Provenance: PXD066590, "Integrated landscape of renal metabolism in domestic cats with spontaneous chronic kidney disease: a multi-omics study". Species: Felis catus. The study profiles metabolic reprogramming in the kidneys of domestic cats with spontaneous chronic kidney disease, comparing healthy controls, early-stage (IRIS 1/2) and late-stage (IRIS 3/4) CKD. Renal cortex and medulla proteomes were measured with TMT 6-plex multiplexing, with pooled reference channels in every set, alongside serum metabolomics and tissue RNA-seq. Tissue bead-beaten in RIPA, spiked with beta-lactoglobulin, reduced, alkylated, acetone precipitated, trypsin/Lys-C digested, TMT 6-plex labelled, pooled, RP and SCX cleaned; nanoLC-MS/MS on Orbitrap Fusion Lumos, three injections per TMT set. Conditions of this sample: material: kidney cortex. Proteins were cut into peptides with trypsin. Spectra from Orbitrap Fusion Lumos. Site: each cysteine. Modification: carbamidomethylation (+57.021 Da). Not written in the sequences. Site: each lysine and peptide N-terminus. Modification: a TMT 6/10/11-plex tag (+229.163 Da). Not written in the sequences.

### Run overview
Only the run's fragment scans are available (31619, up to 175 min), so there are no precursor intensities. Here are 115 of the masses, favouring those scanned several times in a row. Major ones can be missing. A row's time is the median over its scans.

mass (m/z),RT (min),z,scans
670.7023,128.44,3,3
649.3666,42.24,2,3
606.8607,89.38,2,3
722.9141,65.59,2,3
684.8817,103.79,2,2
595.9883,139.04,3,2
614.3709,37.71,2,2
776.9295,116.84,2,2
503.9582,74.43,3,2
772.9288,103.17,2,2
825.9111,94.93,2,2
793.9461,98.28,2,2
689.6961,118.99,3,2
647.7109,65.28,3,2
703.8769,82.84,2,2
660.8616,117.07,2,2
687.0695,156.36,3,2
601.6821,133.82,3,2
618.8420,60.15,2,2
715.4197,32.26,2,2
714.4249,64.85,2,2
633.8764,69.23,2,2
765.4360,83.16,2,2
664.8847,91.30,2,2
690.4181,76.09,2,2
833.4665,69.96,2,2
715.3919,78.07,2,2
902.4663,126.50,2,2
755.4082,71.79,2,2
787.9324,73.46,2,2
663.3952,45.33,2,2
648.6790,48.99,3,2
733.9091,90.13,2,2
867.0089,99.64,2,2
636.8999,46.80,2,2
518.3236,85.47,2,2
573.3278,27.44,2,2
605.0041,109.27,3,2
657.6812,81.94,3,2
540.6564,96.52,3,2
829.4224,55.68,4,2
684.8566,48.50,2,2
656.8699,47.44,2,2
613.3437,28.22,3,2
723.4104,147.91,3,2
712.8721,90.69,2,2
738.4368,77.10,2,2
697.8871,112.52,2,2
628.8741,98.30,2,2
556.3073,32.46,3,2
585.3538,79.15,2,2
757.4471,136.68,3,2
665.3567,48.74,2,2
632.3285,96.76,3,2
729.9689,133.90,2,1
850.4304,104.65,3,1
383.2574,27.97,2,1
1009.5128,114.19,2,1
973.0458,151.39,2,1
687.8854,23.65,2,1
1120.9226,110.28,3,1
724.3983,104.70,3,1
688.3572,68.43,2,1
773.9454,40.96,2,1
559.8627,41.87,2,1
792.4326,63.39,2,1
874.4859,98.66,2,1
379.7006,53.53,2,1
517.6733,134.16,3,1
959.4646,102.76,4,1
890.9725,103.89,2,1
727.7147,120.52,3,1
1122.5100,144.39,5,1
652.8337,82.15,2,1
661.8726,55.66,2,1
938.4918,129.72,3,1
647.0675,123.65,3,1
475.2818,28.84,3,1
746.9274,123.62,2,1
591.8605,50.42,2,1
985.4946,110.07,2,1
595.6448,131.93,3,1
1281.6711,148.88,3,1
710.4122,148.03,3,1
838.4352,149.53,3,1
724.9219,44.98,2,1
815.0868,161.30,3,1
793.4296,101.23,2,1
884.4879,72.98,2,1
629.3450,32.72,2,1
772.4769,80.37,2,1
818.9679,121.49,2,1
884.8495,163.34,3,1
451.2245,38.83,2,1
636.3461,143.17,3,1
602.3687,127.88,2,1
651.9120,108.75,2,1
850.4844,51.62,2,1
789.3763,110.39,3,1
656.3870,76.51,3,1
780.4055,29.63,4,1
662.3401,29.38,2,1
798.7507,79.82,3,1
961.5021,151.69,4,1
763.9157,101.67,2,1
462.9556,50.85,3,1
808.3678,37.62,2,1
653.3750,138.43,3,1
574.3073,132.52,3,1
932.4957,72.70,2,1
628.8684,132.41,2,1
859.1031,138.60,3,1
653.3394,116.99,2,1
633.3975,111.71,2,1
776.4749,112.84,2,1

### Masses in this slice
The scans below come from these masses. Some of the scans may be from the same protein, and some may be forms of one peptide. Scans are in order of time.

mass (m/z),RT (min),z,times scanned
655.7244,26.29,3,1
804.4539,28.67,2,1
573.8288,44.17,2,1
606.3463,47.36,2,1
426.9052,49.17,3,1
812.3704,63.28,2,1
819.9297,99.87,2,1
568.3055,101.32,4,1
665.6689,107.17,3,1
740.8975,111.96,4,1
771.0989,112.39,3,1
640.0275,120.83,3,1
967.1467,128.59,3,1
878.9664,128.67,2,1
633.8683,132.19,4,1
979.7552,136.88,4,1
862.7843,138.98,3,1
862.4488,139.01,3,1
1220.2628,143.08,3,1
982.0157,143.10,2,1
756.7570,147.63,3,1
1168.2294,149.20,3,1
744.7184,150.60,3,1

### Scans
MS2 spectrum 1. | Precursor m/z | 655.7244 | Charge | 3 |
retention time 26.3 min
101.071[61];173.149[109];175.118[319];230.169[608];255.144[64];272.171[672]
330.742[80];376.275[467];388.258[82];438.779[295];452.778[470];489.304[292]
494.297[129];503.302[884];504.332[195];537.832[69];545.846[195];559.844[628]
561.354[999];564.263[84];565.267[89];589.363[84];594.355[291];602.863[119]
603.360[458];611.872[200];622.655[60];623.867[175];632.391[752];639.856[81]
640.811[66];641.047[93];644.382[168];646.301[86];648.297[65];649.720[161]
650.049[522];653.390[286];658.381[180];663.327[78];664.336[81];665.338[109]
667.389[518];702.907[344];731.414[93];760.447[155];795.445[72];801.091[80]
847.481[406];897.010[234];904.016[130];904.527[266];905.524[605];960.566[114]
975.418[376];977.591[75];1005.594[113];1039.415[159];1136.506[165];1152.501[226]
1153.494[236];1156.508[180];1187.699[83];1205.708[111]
Labelled peaks: 101.071 immonium Q, 230.169 cleaved tag, 376.275 y1, 388.258 b3^2+, 452.778 b4^2+, 494.297 b5-18^2+, 503.302 b5^2+, 504.332 y2, 559.844 b6^2+, 561.354 y3, 594.355 b7-18^2+, 603.360 b7^2+, 632.391 y4, 649.720 prec-18^3+, 650.049 prec-17^3+, 658.381 b8-18^2+, 667.389 b8^2+, 702.907 b9^2+, 731.414 b10^2+, 760.447 y5, 795.445 b11^2+, 847.481 y6, 960.566 y7, 1005.594 b5, 1187.699 b7-18, 1205.708 b7
Peptide: KTSETLSQAGQK
Confidence in the match: confident, 99%

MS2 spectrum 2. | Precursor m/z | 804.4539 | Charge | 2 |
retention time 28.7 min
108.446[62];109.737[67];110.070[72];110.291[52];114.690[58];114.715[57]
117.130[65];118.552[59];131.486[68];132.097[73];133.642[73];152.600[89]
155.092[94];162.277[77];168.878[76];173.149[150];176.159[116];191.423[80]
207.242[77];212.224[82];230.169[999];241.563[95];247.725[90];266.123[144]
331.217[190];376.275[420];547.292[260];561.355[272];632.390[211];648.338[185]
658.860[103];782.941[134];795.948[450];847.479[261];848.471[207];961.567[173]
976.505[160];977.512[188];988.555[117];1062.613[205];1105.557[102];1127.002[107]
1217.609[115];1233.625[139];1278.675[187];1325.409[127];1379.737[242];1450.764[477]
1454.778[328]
Relative to scan 1, this peptide measures about 357.26 Da lighter. The peaks in common include that scan's y1, y3, y4 and y6. Moved by the same mass: that scan's b5 to 648.338 (b4 here).
Labelled peaks: 230.169 cleaved tag, 331.217 b1, 376.275 y1, 547.292 b3, 561.355 y3, 632.390 y4, 648.338 b4, 847.479 y6, 976.505 b7, 977.512 b7 isotope
Peptide: TSETLSQAGQK
Confidence in the match: confident, 99%

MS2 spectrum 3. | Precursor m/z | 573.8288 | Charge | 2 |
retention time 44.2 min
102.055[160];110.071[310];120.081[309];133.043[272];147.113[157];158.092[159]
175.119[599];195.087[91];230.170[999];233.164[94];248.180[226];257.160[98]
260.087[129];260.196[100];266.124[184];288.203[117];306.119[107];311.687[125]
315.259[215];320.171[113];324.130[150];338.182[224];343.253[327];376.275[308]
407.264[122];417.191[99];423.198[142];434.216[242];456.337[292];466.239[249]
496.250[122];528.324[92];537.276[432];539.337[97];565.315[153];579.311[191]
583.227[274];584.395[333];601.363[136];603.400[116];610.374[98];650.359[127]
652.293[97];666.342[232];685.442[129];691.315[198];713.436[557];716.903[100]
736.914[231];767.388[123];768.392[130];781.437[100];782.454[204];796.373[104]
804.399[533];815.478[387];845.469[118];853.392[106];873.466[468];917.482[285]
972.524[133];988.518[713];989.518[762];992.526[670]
Labelled peaks: 102.055 immonium E, 133.043 immonium C(cam), 158.092 y1-17, 175.119 y1, 230.170 cleaved tag, 257.160 y2-17, 315.259 a1, 343.253 b1, 417.191 y3-17, 434.216 y3, 456.337 b2, 565.315 prec-17^2+, 584.395 b3, 685.442 a4, 691.315 y5, 713.436 b4, 804.399 y6, 845.469 a5, 873.466 b5
Peptide: LLQECVR
Confidence in the match: confident, 99%

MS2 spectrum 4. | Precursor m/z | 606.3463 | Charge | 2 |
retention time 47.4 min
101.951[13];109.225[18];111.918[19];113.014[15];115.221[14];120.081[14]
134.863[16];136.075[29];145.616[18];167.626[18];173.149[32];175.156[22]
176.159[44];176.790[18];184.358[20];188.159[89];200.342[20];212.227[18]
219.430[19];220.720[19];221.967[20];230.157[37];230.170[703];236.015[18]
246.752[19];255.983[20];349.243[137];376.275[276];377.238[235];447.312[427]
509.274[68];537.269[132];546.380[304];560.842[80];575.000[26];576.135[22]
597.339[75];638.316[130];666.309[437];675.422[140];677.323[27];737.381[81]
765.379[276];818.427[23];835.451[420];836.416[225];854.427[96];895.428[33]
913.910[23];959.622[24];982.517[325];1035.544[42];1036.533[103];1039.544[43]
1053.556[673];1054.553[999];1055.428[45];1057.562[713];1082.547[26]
Labelled peaks: no ion series assigned
Peptide: no reliable match

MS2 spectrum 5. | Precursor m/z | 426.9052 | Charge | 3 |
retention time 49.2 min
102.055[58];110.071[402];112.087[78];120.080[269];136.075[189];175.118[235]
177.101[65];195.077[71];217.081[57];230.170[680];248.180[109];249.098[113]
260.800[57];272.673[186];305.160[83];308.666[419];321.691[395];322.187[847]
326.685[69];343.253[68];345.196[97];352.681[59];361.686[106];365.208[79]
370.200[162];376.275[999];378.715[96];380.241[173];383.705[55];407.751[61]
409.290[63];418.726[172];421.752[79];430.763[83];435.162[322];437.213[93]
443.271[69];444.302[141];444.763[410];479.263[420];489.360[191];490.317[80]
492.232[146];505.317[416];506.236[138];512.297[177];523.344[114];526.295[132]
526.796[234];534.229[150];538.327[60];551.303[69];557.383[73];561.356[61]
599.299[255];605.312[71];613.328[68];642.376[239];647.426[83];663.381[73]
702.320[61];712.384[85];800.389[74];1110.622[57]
Labelled peaks: 112.087 immonium R-17, 120.080 immonium F, 175.118 y1, 230.170 cleaved tag, 305.160 y2-17, 308.666 b3^2+, 322.187 y2, 345.196 b1, 365.208 b4^2+, 421.752 b5^2+, 437.213 y3, 479.263 b6^2+, 599.299 b3-17, 663.381 y5, 712.384 b4-17
Peptide: DRDIIDFR
Confidence in the match: confident, 99%

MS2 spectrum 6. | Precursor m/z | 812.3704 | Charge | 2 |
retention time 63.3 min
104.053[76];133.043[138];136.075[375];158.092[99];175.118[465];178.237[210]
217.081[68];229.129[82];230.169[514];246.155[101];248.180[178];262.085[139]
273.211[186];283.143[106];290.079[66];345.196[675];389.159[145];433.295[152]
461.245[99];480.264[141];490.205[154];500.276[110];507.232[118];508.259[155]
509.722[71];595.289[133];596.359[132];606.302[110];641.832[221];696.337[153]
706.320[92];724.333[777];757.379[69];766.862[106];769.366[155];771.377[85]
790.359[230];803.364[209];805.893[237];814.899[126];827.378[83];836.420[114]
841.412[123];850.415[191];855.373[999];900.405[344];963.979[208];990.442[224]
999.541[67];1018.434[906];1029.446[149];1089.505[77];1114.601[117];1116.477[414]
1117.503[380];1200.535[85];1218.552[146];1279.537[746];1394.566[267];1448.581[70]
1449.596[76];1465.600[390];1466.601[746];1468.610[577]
Labelled peaks: 104.053 immonium M, 133.043 immonium C(cam), 136.075 immonium Y, 158.092 y1-17, 175.118 y1, 217.081 internal SE, 229.129 y2-17, 230.169 cleaved tag, 246.155 y2, 262.085 internal TC, 345.196 b1, 389.159 y3-17, 480.264 a2, 490.205 y4-17, 507.232 y4, 508.259 b2, 595.289 b3, 606.302 y5, 696.337 a4, 706.320 b4-18, 724.333 b4, 769.366 y6, 803.364 prec-18^2+, 827.378 a5, 855.373 b5, 900.405 y7, 990.442 a6, 1018.434 b6, 1029.446 y8, 1089.505 a7, 1116.477 y9, 1117.503 b7, 1200.535 b8-18, 1218.552 b8, 1279.537 y10
Peptide: DYSEMYVTCAR
Confidence in the match: confident, 99%

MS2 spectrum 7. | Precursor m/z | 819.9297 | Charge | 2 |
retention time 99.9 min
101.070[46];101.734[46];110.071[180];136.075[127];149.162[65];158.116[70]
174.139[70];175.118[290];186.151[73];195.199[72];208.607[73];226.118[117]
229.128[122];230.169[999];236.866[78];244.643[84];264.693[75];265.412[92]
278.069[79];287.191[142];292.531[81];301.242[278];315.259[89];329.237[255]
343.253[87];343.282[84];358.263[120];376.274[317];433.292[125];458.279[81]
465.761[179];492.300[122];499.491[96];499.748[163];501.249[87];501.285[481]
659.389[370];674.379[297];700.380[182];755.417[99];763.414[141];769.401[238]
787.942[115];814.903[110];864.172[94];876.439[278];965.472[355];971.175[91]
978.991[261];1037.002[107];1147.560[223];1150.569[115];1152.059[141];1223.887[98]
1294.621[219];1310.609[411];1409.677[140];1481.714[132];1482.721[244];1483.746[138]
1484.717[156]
Labelled peaks: 136.075 immonium Y, 175.118 y1, 229.128 y2-17, 230.169 cleaved tag, 301.242 a1, 329.237 b1, 492.300 b2, 674.379 y6, 763.414 b5, 876.439 y8, 965.472 b7, 1147.560 y11, 1294.621 b10, 1310.609 y12
Peptide: VYGVDSDLSEVAR
Confidence in the match: confident, 99%

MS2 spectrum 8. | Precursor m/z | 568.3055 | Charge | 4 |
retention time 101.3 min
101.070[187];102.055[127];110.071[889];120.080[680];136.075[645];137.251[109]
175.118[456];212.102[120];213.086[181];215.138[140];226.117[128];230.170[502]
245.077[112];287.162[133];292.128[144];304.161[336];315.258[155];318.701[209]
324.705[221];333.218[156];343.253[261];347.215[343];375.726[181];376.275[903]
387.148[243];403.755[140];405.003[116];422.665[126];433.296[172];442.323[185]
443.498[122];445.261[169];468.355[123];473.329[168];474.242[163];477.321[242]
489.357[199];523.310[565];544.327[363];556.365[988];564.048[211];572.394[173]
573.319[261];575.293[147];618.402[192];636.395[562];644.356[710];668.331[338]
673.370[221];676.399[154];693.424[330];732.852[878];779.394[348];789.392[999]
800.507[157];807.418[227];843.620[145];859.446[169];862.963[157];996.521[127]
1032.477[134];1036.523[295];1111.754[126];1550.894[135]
Labelled peaks: 102.055 immonium E, 110.071 immonium H, 120.080 immonium F, 175.118 y1, 230.170 cleaved tag, 245.077 internal DE, 304.161 y2, 315.258 a1, 343.253 b1, 347.215 b4^2+, 403.755 b5^2+, 442.323 b2, 556.365 b3, 564.048 prec-17^4+, 668.331 y10^2+, 676.399 b9^2+, 693.424 b4, 732.852 y11^2+, 789.392 y12^2+, 862.963 b12^2+
Peptide: IVNHLEFLRDEELEER
Confidence in the match: confident, 99%

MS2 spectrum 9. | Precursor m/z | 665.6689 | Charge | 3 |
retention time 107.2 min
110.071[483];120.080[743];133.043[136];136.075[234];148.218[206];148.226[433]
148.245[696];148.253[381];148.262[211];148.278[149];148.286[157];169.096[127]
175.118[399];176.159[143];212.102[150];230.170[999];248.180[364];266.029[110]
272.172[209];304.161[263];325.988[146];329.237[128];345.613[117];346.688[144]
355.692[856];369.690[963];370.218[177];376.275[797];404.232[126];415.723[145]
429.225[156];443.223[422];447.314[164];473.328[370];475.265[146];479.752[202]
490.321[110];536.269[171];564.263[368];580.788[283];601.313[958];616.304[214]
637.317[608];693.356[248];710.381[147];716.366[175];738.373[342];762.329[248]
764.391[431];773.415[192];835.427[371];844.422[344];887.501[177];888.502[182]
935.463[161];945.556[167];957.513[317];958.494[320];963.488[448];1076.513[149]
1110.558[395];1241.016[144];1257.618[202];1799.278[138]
Labelled peaks: 110.071 immonium H, 120.080 immonium F, 175.118 y1, 230.170 cleaved tag, 304.161 y2, 369.690 b4^2+, 443.223 b5^2+, 580.788 b7^2+, 601.313 b3, 616.304 b8^2+, 693.356 y5, 710.381 a4, 738.373 b4, 764.391 y6, 835.427 y7, 963.488 y8, 1110.558 y9, 1257.618 y10
Peptide: QQDHFFQAAFLEER
Confidence in the match: confident, 99%

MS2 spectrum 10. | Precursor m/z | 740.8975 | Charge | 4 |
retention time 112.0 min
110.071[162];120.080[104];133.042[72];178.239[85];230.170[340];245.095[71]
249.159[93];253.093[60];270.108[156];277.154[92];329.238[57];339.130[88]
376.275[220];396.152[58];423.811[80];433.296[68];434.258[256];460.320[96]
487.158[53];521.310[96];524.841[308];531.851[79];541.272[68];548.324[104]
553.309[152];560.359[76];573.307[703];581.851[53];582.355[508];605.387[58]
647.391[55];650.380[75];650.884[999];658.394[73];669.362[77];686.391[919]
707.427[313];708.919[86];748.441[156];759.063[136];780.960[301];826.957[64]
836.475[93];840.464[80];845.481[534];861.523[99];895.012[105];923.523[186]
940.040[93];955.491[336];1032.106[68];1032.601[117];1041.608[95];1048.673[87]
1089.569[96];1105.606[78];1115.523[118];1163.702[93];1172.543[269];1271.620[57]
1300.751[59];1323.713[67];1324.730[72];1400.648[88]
Labelled peaks: 110.071 immonium H, 120.080 immonium F, 133.042 immonium C(cam), 230.170 cleaved tag, 253.093 internal HD, 270.108 internal PGD, 329.238 b1, 376.275 y1, 434.258 y7^3+, 460.320 y4^2+, 487.158 internal PGDCG, 524.841 y5^2+, 573.307 b3, 582.355 y6^2+, 650.884 y7^2+, 658.394 a4, 669.362 y13^3+, 686.391 b4, 707.427 y8^2+, 759.063 y16^3+, 780.960 y9^2+, 836.475 y10-18^2+, 840.464 b6, 845.481 y10^2+, 895.012 y11^2+, 923.523 y12^2+, 955.491 b7, 1048.673 y5, 1089.569 y15^2+, 1115.523 b8, 1163.702 y6, 1172.543 b9, 1271.620 b10, 1300.751 y7, 1400.648 b11
Peptide: VEDLPGDCGVEFIHDESVKK
Confidence in the match: confident, 99%

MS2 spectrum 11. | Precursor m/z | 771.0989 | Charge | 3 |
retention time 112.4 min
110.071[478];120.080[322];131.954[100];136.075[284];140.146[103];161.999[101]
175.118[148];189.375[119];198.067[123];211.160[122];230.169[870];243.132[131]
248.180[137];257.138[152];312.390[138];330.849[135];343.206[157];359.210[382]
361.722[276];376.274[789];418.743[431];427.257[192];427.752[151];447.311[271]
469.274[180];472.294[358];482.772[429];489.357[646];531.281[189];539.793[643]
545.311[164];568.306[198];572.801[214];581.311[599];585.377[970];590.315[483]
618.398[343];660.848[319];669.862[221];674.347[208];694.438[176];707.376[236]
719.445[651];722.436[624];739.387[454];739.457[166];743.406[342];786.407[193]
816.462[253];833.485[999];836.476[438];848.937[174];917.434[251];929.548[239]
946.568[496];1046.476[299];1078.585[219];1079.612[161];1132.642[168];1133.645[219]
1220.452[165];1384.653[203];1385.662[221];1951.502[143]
Labelled peaks: 110.071 immonium H, 230.169 cleaved tag, 243.132 internal EL, 359.210 b1, 361.722 b4^2+, 376.274 y1, 418.743 b5^2+, 472.294 b2, 482.772 b6^2+, 489.357 y2, 531.281 b7-17^2+, 539.793 b7^2+, 581.311 b8-18^2+, 585.377 b3, 590.315 b8^2+, 618.398 y3, 674.347 b9-18^2+, 694.438 a4, 719.445 y4, 722.436 b4, 816.462 y5-17, 833.485 y5, 836.476 b5, 929.548 y6-17, 946.568 y6, 1078.585 b7, 1132.642 y7, 1133.645 y7 isotope
Peptide: ELLHNQNTWLNTELK
Confidence in the match: confident, 99%

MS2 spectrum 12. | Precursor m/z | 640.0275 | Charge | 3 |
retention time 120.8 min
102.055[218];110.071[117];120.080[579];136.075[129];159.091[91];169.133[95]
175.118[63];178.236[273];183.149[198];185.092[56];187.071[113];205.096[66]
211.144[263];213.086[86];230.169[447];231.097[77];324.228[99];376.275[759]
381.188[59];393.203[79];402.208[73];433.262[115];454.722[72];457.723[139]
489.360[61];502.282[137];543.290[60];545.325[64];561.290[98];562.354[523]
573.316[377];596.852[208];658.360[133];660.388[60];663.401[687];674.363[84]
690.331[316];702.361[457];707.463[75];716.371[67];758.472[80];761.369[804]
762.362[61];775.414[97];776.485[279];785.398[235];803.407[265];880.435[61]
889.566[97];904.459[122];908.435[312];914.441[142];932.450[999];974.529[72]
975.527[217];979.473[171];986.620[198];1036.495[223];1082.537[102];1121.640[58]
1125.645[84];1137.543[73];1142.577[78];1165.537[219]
Labelled peaks: 102.055 immonium E, 159.091 immonium W, 183.149 internal PL-28, 211.144 internal PL, 213.086 internal ET-18, 230.169 cleaved tag, 231.097 internal ET, 324.228 internal PLL, 376.275 y1, 502.282 b3, 545.325 y2-17, 562.354 y2, 573.316 b4, 663.401 y3, 674.363 a5, 702.361 b5, 758.472 y4-18, 775.414 a6, 776.485 y4, 785.398 b6-18, 803.407 b6, 889.566 y5, 904.459 a7, 914.441 b7-18, 932.450 b7, 986.620 y6, 1142.577 b9
Peptide: ASNAETEPLLTWK
Confidence in the match: confident, 99%

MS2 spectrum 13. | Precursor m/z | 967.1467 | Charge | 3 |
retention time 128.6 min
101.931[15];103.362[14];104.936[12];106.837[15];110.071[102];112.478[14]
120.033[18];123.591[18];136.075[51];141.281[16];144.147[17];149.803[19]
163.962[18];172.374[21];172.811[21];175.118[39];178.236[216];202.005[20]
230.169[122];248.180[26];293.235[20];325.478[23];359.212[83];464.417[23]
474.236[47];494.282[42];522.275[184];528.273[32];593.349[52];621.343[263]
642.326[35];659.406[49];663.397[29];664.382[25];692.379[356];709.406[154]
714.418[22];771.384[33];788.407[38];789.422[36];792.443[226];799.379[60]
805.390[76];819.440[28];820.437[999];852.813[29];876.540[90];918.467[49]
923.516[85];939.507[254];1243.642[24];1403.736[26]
Labelled peaks: 110.071 immonium H, 136.075 immonium Y, 175.118 y1, 230.169 cleaved tag, 359.212 b1, 474.236 b2, 528.273 b7^2+, 642.326 b4, 805.390 b5, 876.540 y8, 918.467 b6
Peptide: EDPAYLHYYDPAGGEDPLGAIHLR at M+1
Confidence in the match: fairly confident, 85%

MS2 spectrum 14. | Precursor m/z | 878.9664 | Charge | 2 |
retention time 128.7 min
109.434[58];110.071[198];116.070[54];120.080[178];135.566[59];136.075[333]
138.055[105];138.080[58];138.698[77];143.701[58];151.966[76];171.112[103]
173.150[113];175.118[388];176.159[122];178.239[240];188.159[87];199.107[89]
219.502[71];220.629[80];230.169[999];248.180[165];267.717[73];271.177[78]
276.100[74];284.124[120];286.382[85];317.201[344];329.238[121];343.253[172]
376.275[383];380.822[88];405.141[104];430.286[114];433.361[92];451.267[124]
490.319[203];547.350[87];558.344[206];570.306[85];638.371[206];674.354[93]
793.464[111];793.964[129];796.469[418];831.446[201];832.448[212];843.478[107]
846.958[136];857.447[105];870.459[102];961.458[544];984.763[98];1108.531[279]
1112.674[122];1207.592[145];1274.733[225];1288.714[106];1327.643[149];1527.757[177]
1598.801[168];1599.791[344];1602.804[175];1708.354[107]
Labelled peaks: 120.080 immonium F, 136.075 immonium Y, 175.118 y1, 230.169 cleaved tag, 271.177 y2-17, 317.201 b1, 430.286 b2, 451.267 y3, 558.344 b3, 796.469 y6, 961.458 b6, 1108.531 b7, 1207.592 b8, 1327.643 y10
Peptide: SLQCQDFVVYLR
Confidence in the match: confident, 99%

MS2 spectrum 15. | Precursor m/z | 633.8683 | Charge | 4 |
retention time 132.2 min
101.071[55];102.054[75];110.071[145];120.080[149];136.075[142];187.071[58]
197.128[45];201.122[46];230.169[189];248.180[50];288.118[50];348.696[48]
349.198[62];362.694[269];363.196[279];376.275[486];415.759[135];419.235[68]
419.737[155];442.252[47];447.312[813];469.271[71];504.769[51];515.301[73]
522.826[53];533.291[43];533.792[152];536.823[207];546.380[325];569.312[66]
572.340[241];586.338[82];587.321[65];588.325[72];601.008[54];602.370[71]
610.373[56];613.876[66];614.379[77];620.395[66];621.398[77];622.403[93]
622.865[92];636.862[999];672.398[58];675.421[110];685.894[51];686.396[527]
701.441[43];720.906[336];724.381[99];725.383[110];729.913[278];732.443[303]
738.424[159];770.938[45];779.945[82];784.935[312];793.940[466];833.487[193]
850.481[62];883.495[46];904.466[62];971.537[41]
Labelled peaks: 101.071 immonium Q, 102.054 immonium E, 187.071 internal GE, 230.169 cleaved tag, 288.118 internal TGE, 376.275 y1, 415.759 b3^2+, 447.312 y2, 536.823 b5^2+, 546.380 y3, 572.340 b6^2+, 636.862 b7^2+, 675.421 y4, 686.396 b8^2+, 720.906 b9-18^2+, 729.913 b9^2+, 732.443 y5, 784.935 b10-18^2+, 793.940 b10^2+, 833.487 y6, 850.481 b11^2+
Peptide: KQDLEAEVSQLTGEVAK
Confidence in the match: confident, 99%

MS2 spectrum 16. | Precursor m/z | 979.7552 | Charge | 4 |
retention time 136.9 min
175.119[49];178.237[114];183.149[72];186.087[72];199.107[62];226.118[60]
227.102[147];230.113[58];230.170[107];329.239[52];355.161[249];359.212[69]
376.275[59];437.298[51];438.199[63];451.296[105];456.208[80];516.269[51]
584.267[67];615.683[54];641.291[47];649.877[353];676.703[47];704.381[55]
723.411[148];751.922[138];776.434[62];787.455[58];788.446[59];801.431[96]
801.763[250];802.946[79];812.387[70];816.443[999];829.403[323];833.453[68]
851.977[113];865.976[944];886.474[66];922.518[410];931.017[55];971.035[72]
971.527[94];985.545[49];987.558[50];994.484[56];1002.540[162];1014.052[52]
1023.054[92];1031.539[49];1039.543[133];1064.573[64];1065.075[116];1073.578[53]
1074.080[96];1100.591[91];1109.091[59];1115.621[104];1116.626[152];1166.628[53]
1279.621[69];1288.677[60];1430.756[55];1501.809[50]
Labelled peaks: 186.087 internal AN, 199.107 internal EP-28, 226.118 internal PAG, 227.102 internal EP, 230.113 internal QT, 230.170 cleaved tag, 329.239 b1, 355.161 internal PEQ, 451.296 b5^2+, 456.208 internal PEQT, 584.267 internal PEQTQ, 641.291 internal PEQTQG, 649.877 b10^2+, 723.411 b11^2+, 751.922 b12^2+, 816.443 b13^2+, 829.403 y8, 865.976 b14^2+, 922.518 b15^2+, 971.035 b16-17^2+, 1014.052 b17-18^2+, 1023.054 b17^2+, 1039.543 y10, 1064.573 b18-18^2+, 1065.075 b18-17^2+, 1073.578 b18^2+, 1074.080 b18^2+ isotope, 1100.591 b19-17^2+, 1109.091 b19^2+
Peptide: VGGTKPAGGDFGEVLNSTANASATSEPLPEQTQGGL
Confidence in the match: fairly confident, 90%

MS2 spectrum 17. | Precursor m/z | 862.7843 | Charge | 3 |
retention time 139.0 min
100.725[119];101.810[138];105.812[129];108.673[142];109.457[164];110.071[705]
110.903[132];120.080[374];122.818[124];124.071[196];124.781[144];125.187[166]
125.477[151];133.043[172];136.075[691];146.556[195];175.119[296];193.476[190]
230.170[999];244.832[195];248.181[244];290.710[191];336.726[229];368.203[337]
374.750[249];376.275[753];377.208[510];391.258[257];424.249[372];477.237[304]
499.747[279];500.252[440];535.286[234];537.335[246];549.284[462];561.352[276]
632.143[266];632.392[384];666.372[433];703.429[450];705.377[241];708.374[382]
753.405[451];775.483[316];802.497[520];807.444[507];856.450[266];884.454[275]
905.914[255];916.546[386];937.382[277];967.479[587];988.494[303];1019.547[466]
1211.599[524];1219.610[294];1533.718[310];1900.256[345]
Labelled peaks: 110.071 immonium H, 120.080 immonium F, 175.119 y1, 230.170 cleaved tag, 368.203 b5-18^2+, 377.208 b5^2+, 424.249 b2, 499.747 b7^2+, 500.252 b7^2+ isotope, 537.335 b3, 549.284 b8^2+, 666.372 b4, 753.405 b5, 775.483 y6, 856.450 prec-18^3+, 884.454 b6, 1019.547 y8, 1211.599 b9
Peptide: GHLESMNVNLNQEDLNLLFR at M+1
Confidence in the match: confident, 99%

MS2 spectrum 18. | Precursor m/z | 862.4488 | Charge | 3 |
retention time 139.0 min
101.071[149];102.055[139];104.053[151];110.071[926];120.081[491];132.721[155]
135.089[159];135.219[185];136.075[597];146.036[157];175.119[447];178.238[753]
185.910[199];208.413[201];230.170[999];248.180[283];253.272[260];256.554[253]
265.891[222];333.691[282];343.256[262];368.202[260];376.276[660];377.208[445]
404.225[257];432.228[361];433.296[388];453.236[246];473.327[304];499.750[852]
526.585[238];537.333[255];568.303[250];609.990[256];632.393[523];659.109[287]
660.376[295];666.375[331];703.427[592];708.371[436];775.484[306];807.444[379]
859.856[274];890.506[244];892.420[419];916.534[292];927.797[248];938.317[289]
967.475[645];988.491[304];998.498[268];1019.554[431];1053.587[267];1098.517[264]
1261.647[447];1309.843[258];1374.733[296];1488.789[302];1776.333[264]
Labelled peaks: 101.071 immonium Q, 102.055 immonium E, 104.053 immonium M, 110.071 immonium H, 120.081 immonium F, 175.119 y1, 230.170 cleaved tag, 333.691 b4^2+, 368.202 b5-18^2+, 377.208 b5^2+, 499.750 b7^2+, 537.333 b3, 666.375 b4, 775.484 y6, 890.506 y7, 998.498 b7, 1019.554 y8, 1261.647 y10, 1374.733 y11, 1488.789 y12
Peptide: GHLESMNVNLNQEDLNLLFR
Confidence in the match: confident, 99%

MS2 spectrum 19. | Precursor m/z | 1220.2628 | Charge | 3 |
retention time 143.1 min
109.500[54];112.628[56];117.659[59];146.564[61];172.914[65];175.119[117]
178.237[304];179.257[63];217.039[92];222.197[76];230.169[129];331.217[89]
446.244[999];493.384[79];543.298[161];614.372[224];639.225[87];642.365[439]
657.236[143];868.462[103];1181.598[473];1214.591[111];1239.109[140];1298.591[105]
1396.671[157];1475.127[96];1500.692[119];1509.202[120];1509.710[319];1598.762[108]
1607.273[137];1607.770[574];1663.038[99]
Labelled peaks: 175.119 y1, 230.169 cleaved tag, 331.217 b1, 446.244 b2, 543.298 b3, 614.372 a4, 642.365 b4, 657.236 internal PEEGED, 868.462 b6, 1214.591 prec-17^3+, 1298.591 b10, 1500.692 y27-17^2+, 1509.202 y27^2+, 1509.710 y27^2+ isotope, 1598.762 y29-17^2+, 1607.273 y29^2+
Peptide: TDPVPEEGEDVAATISATETLSEEEQQELRR
Confidence in the match: tentative, 60%

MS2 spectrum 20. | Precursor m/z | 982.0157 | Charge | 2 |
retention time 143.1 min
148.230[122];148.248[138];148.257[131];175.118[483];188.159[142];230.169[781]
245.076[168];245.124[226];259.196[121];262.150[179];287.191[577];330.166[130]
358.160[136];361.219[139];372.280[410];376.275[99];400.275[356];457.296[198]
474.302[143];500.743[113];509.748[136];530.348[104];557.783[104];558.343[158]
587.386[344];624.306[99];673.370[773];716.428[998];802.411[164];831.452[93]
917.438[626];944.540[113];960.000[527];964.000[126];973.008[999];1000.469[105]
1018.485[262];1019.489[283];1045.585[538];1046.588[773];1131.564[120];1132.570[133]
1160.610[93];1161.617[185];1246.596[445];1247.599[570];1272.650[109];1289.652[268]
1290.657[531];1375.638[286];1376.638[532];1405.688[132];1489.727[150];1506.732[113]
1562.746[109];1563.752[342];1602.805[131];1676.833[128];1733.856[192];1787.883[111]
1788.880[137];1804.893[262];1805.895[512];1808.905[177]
Labelled peaks: no ion series assigned
Peptide: no peptide assigned

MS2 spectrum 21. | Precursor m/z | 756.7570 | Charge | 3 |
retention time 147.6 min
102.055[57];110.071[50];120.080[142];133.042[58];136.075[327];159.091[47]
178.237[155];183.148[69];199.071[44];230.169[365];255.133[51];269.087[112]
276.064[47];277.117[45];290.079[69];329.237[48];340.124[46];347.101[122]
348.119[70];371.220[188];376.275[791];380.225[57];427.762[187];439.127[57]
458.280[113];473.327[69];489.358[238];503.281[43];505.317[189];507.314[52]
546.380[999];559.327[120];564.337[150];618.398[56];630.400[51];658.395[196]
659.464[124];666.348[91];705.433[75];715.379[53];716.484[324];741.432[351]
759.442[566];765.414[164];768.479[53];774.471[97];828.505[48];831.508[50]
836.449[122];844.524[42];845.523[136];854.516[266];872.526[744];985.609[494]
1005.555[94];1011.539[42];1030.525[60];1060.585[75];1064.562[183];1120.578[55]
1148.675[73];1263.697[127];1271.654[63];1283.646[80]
Labelled peaks: 102.055 immonium E, 133.042 immonium C(cam), 136.075 immonium Y, 230.169 cleaved tag, 276.064 internal DC, 290.079 internal CE, 329.237 b1, 347.101 internal CEG, 376.275 y1, 439.127 internal YDC, 458.280 b2, 489.358 y2, 503.281 y7^2+, 546.380 y3, 559.327 b3, 630.400 a4, 658.395 b4, 659.464 y4, 716.484 y5, 741.432 b5-18, 759.442 b5, 828.505 y6-17, 845.523 y6, 854.516 b6-18, 872.526 b6, 985.609 b7, 1005.555 y7, 1120.578 y8, 1148.675 b8, 1263.697 b9, 1283.646 y9
Peptide: VETVTLIYDCEGLGLK
Confidence in the match: confident, 99%

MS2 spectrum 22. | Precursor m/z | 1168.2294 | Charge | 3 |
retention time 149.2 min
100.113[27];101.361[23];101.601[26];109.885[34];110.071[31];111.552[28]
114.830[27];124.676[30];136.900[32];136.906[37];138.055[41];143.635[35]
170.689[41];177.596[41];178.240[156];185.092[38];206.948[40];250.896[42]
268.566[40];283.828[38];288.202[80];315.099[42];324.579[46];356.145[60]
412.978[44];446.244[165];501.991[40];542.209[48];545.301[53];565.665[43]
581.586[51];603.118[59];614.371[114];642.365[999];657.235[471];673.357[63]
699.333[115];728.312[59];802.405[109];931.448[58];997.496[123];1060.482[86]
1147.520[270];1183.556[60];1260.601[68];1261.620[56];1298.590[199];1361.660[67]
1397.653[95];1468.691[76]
Labelled peaks: 288.202 y2, 356.145 internal PEE, 446.244 b2, 542.209 internal PEEGE, 545.301 y4, 614.371 a4, 642.365 b4, 657.235 internal PEEGED, 673.357 y5, 802.405 y6, 931.448 y7, 997.496 b7, 1060.482 y8, 1147.520 y9, 1183.556 b9, 1260.601 y10, 1298.590 b10, 1361.660 y11, 1397.653 b11, 1468.691 b12
Peptide: TDPVPEEGEDVAATISATETLSEEEQQELR
Confidence in the match: confident, 99%

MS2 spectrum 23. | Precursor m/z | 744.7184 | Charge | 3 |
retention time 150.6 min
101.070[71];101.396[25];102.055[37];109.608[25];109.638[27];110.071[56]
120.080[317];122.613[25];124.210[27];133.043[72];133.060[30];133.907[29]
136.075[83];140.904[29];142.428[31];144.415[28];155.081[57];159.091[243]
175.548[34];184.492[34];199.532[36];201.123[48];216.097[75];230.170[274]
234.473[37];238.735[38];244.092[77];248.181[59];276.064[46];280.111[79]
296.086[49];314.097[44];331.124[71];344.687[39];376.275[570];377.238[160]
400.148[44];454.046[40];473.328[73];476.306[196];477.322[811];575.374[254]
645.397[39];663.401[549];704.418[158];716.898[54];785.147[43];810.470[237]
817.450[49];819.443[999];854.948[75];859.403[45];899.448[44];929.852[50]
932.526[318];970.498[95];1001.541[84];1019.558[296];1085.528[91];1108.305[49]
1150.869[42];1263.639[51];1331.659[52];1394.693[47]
Labelled peaks: 101.070 immonium Q, 102.055 immonium E, 120.080 immonium F, 133.043 immonium C(cam), 159.091 immonium W, 201.123 internal LS, 216.097 internal SQ, 230.170 cleaved tag, 244.092 internal QD, 276.064 internal DC, 331.124 internal SQD, 376.275 y1, 377.238 b1, 476.306 b2, 477.322 y2, 575.374 b3, 645.397 y3-18, 663.401 y3, 704.418 b4, 810.470 y4, 819.443 b5, 932.526 b6, 970.498 y5, 1001.541 b7-18, 1019.558 b7, 1085.528 y6
Peptide: FVVEDLSQDCFWTK
Confidence in the match: confident, 99%

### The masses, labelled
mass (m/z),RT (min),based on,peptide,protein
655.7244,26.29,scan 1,KTSETLSQAGQK,TPD52
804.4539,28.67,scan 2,TSETLSQAGQK,TPD52
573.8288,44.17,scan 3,LLQECVR,SEC14L2
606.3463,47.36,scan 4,no label,-
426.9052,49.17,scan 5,DRDIIDFR,VPS13C
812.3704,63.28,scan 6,DYSEMYVTCAR,RGN
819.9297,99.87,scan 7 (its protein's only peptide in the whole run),VYGVDSDLSEVAR,MVD (rests on one peptide)
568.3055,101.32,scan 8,IVNHLEFLRDEELEER,HUWE1
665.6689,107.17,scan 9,QQDHFFQAAFLEER,PLEK
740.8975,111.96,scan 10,VEDLPGDCGVEFIHDESVKK,FBXO2
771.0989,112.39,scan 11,ELLHNQNTWLNTELK,TPR
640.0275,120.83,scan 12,ASNAETEPLLTWK,SLC13A3
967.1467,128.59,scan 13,EDPAYLHYYDPAGGEDPLGAIHLR at M+1,PLEK
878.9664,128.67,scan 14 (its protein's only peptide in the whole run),SLQCQDFVVYLR,ITGA8 (rests on one peptide)
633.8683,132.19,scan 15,KQDLEAEVSQLTGEVAK,DIAPH1
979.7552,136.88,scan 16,VGGTKPAGGDFGEVLNSTANASATSEPLPEQTQGGL,TPD52
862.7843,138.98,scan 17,GHLESMNVNLNQEDLNLLFR at M+1,VPS13C
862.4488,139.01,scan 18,GHLESMNVNLNQEDLNLLFR,VPS13C
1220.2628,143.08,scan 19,TDPVPEEGEDVAATISATETLSEEEQQELRR (uncertain),"TPD52, if the peptide is right"
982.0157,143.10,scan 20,no label,-
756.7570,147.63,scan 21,VETVTLIYDCEGLGLK,SEC14L2
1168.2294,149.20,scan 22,TDPVPEEGEDVAATISATETLSEEEQQELR,TPD52
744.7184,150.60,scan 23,FVVEDLSQDCFWTK,DIAPH1

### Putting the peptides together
- Scans 1, 2, 16 and 22: 4 peptides of Tumor protein D52 (TPD52, A0ABI7W8N9). These scans cover residues 143-172, 230-241 and 303-338 of its 338 residues. Scan 19 may belong here too.
- Scans 3 and 21: 2 peptides of SEC14 like lipid binding 2 (SEC14L2, A0ABI7YGJ0). These scans cover residues 131-137 and 146-161 of its 403 residues.
- Scans 5, 17 and 18: 2 peptides of Vacuolar protein sorting 13 homolog C (VPS13C, A0ABI7ZRU8). These scans cover residues 1055-1062 and 1323-1342 of its 3730 residues.
- Scans 9 and 13: 2 peptides of Pleckstrin (PLEK, A0ABI7Z0C4). These scans cover residues 91-104 and 285-308 of its 365 residues.
- Scans 15 and 23: 2 peptides of Diaphanous related formin 1 (DIAPH1, A0ABI8AE15). These scans cover residues 534-550 and 808-821 of its 1290 residues.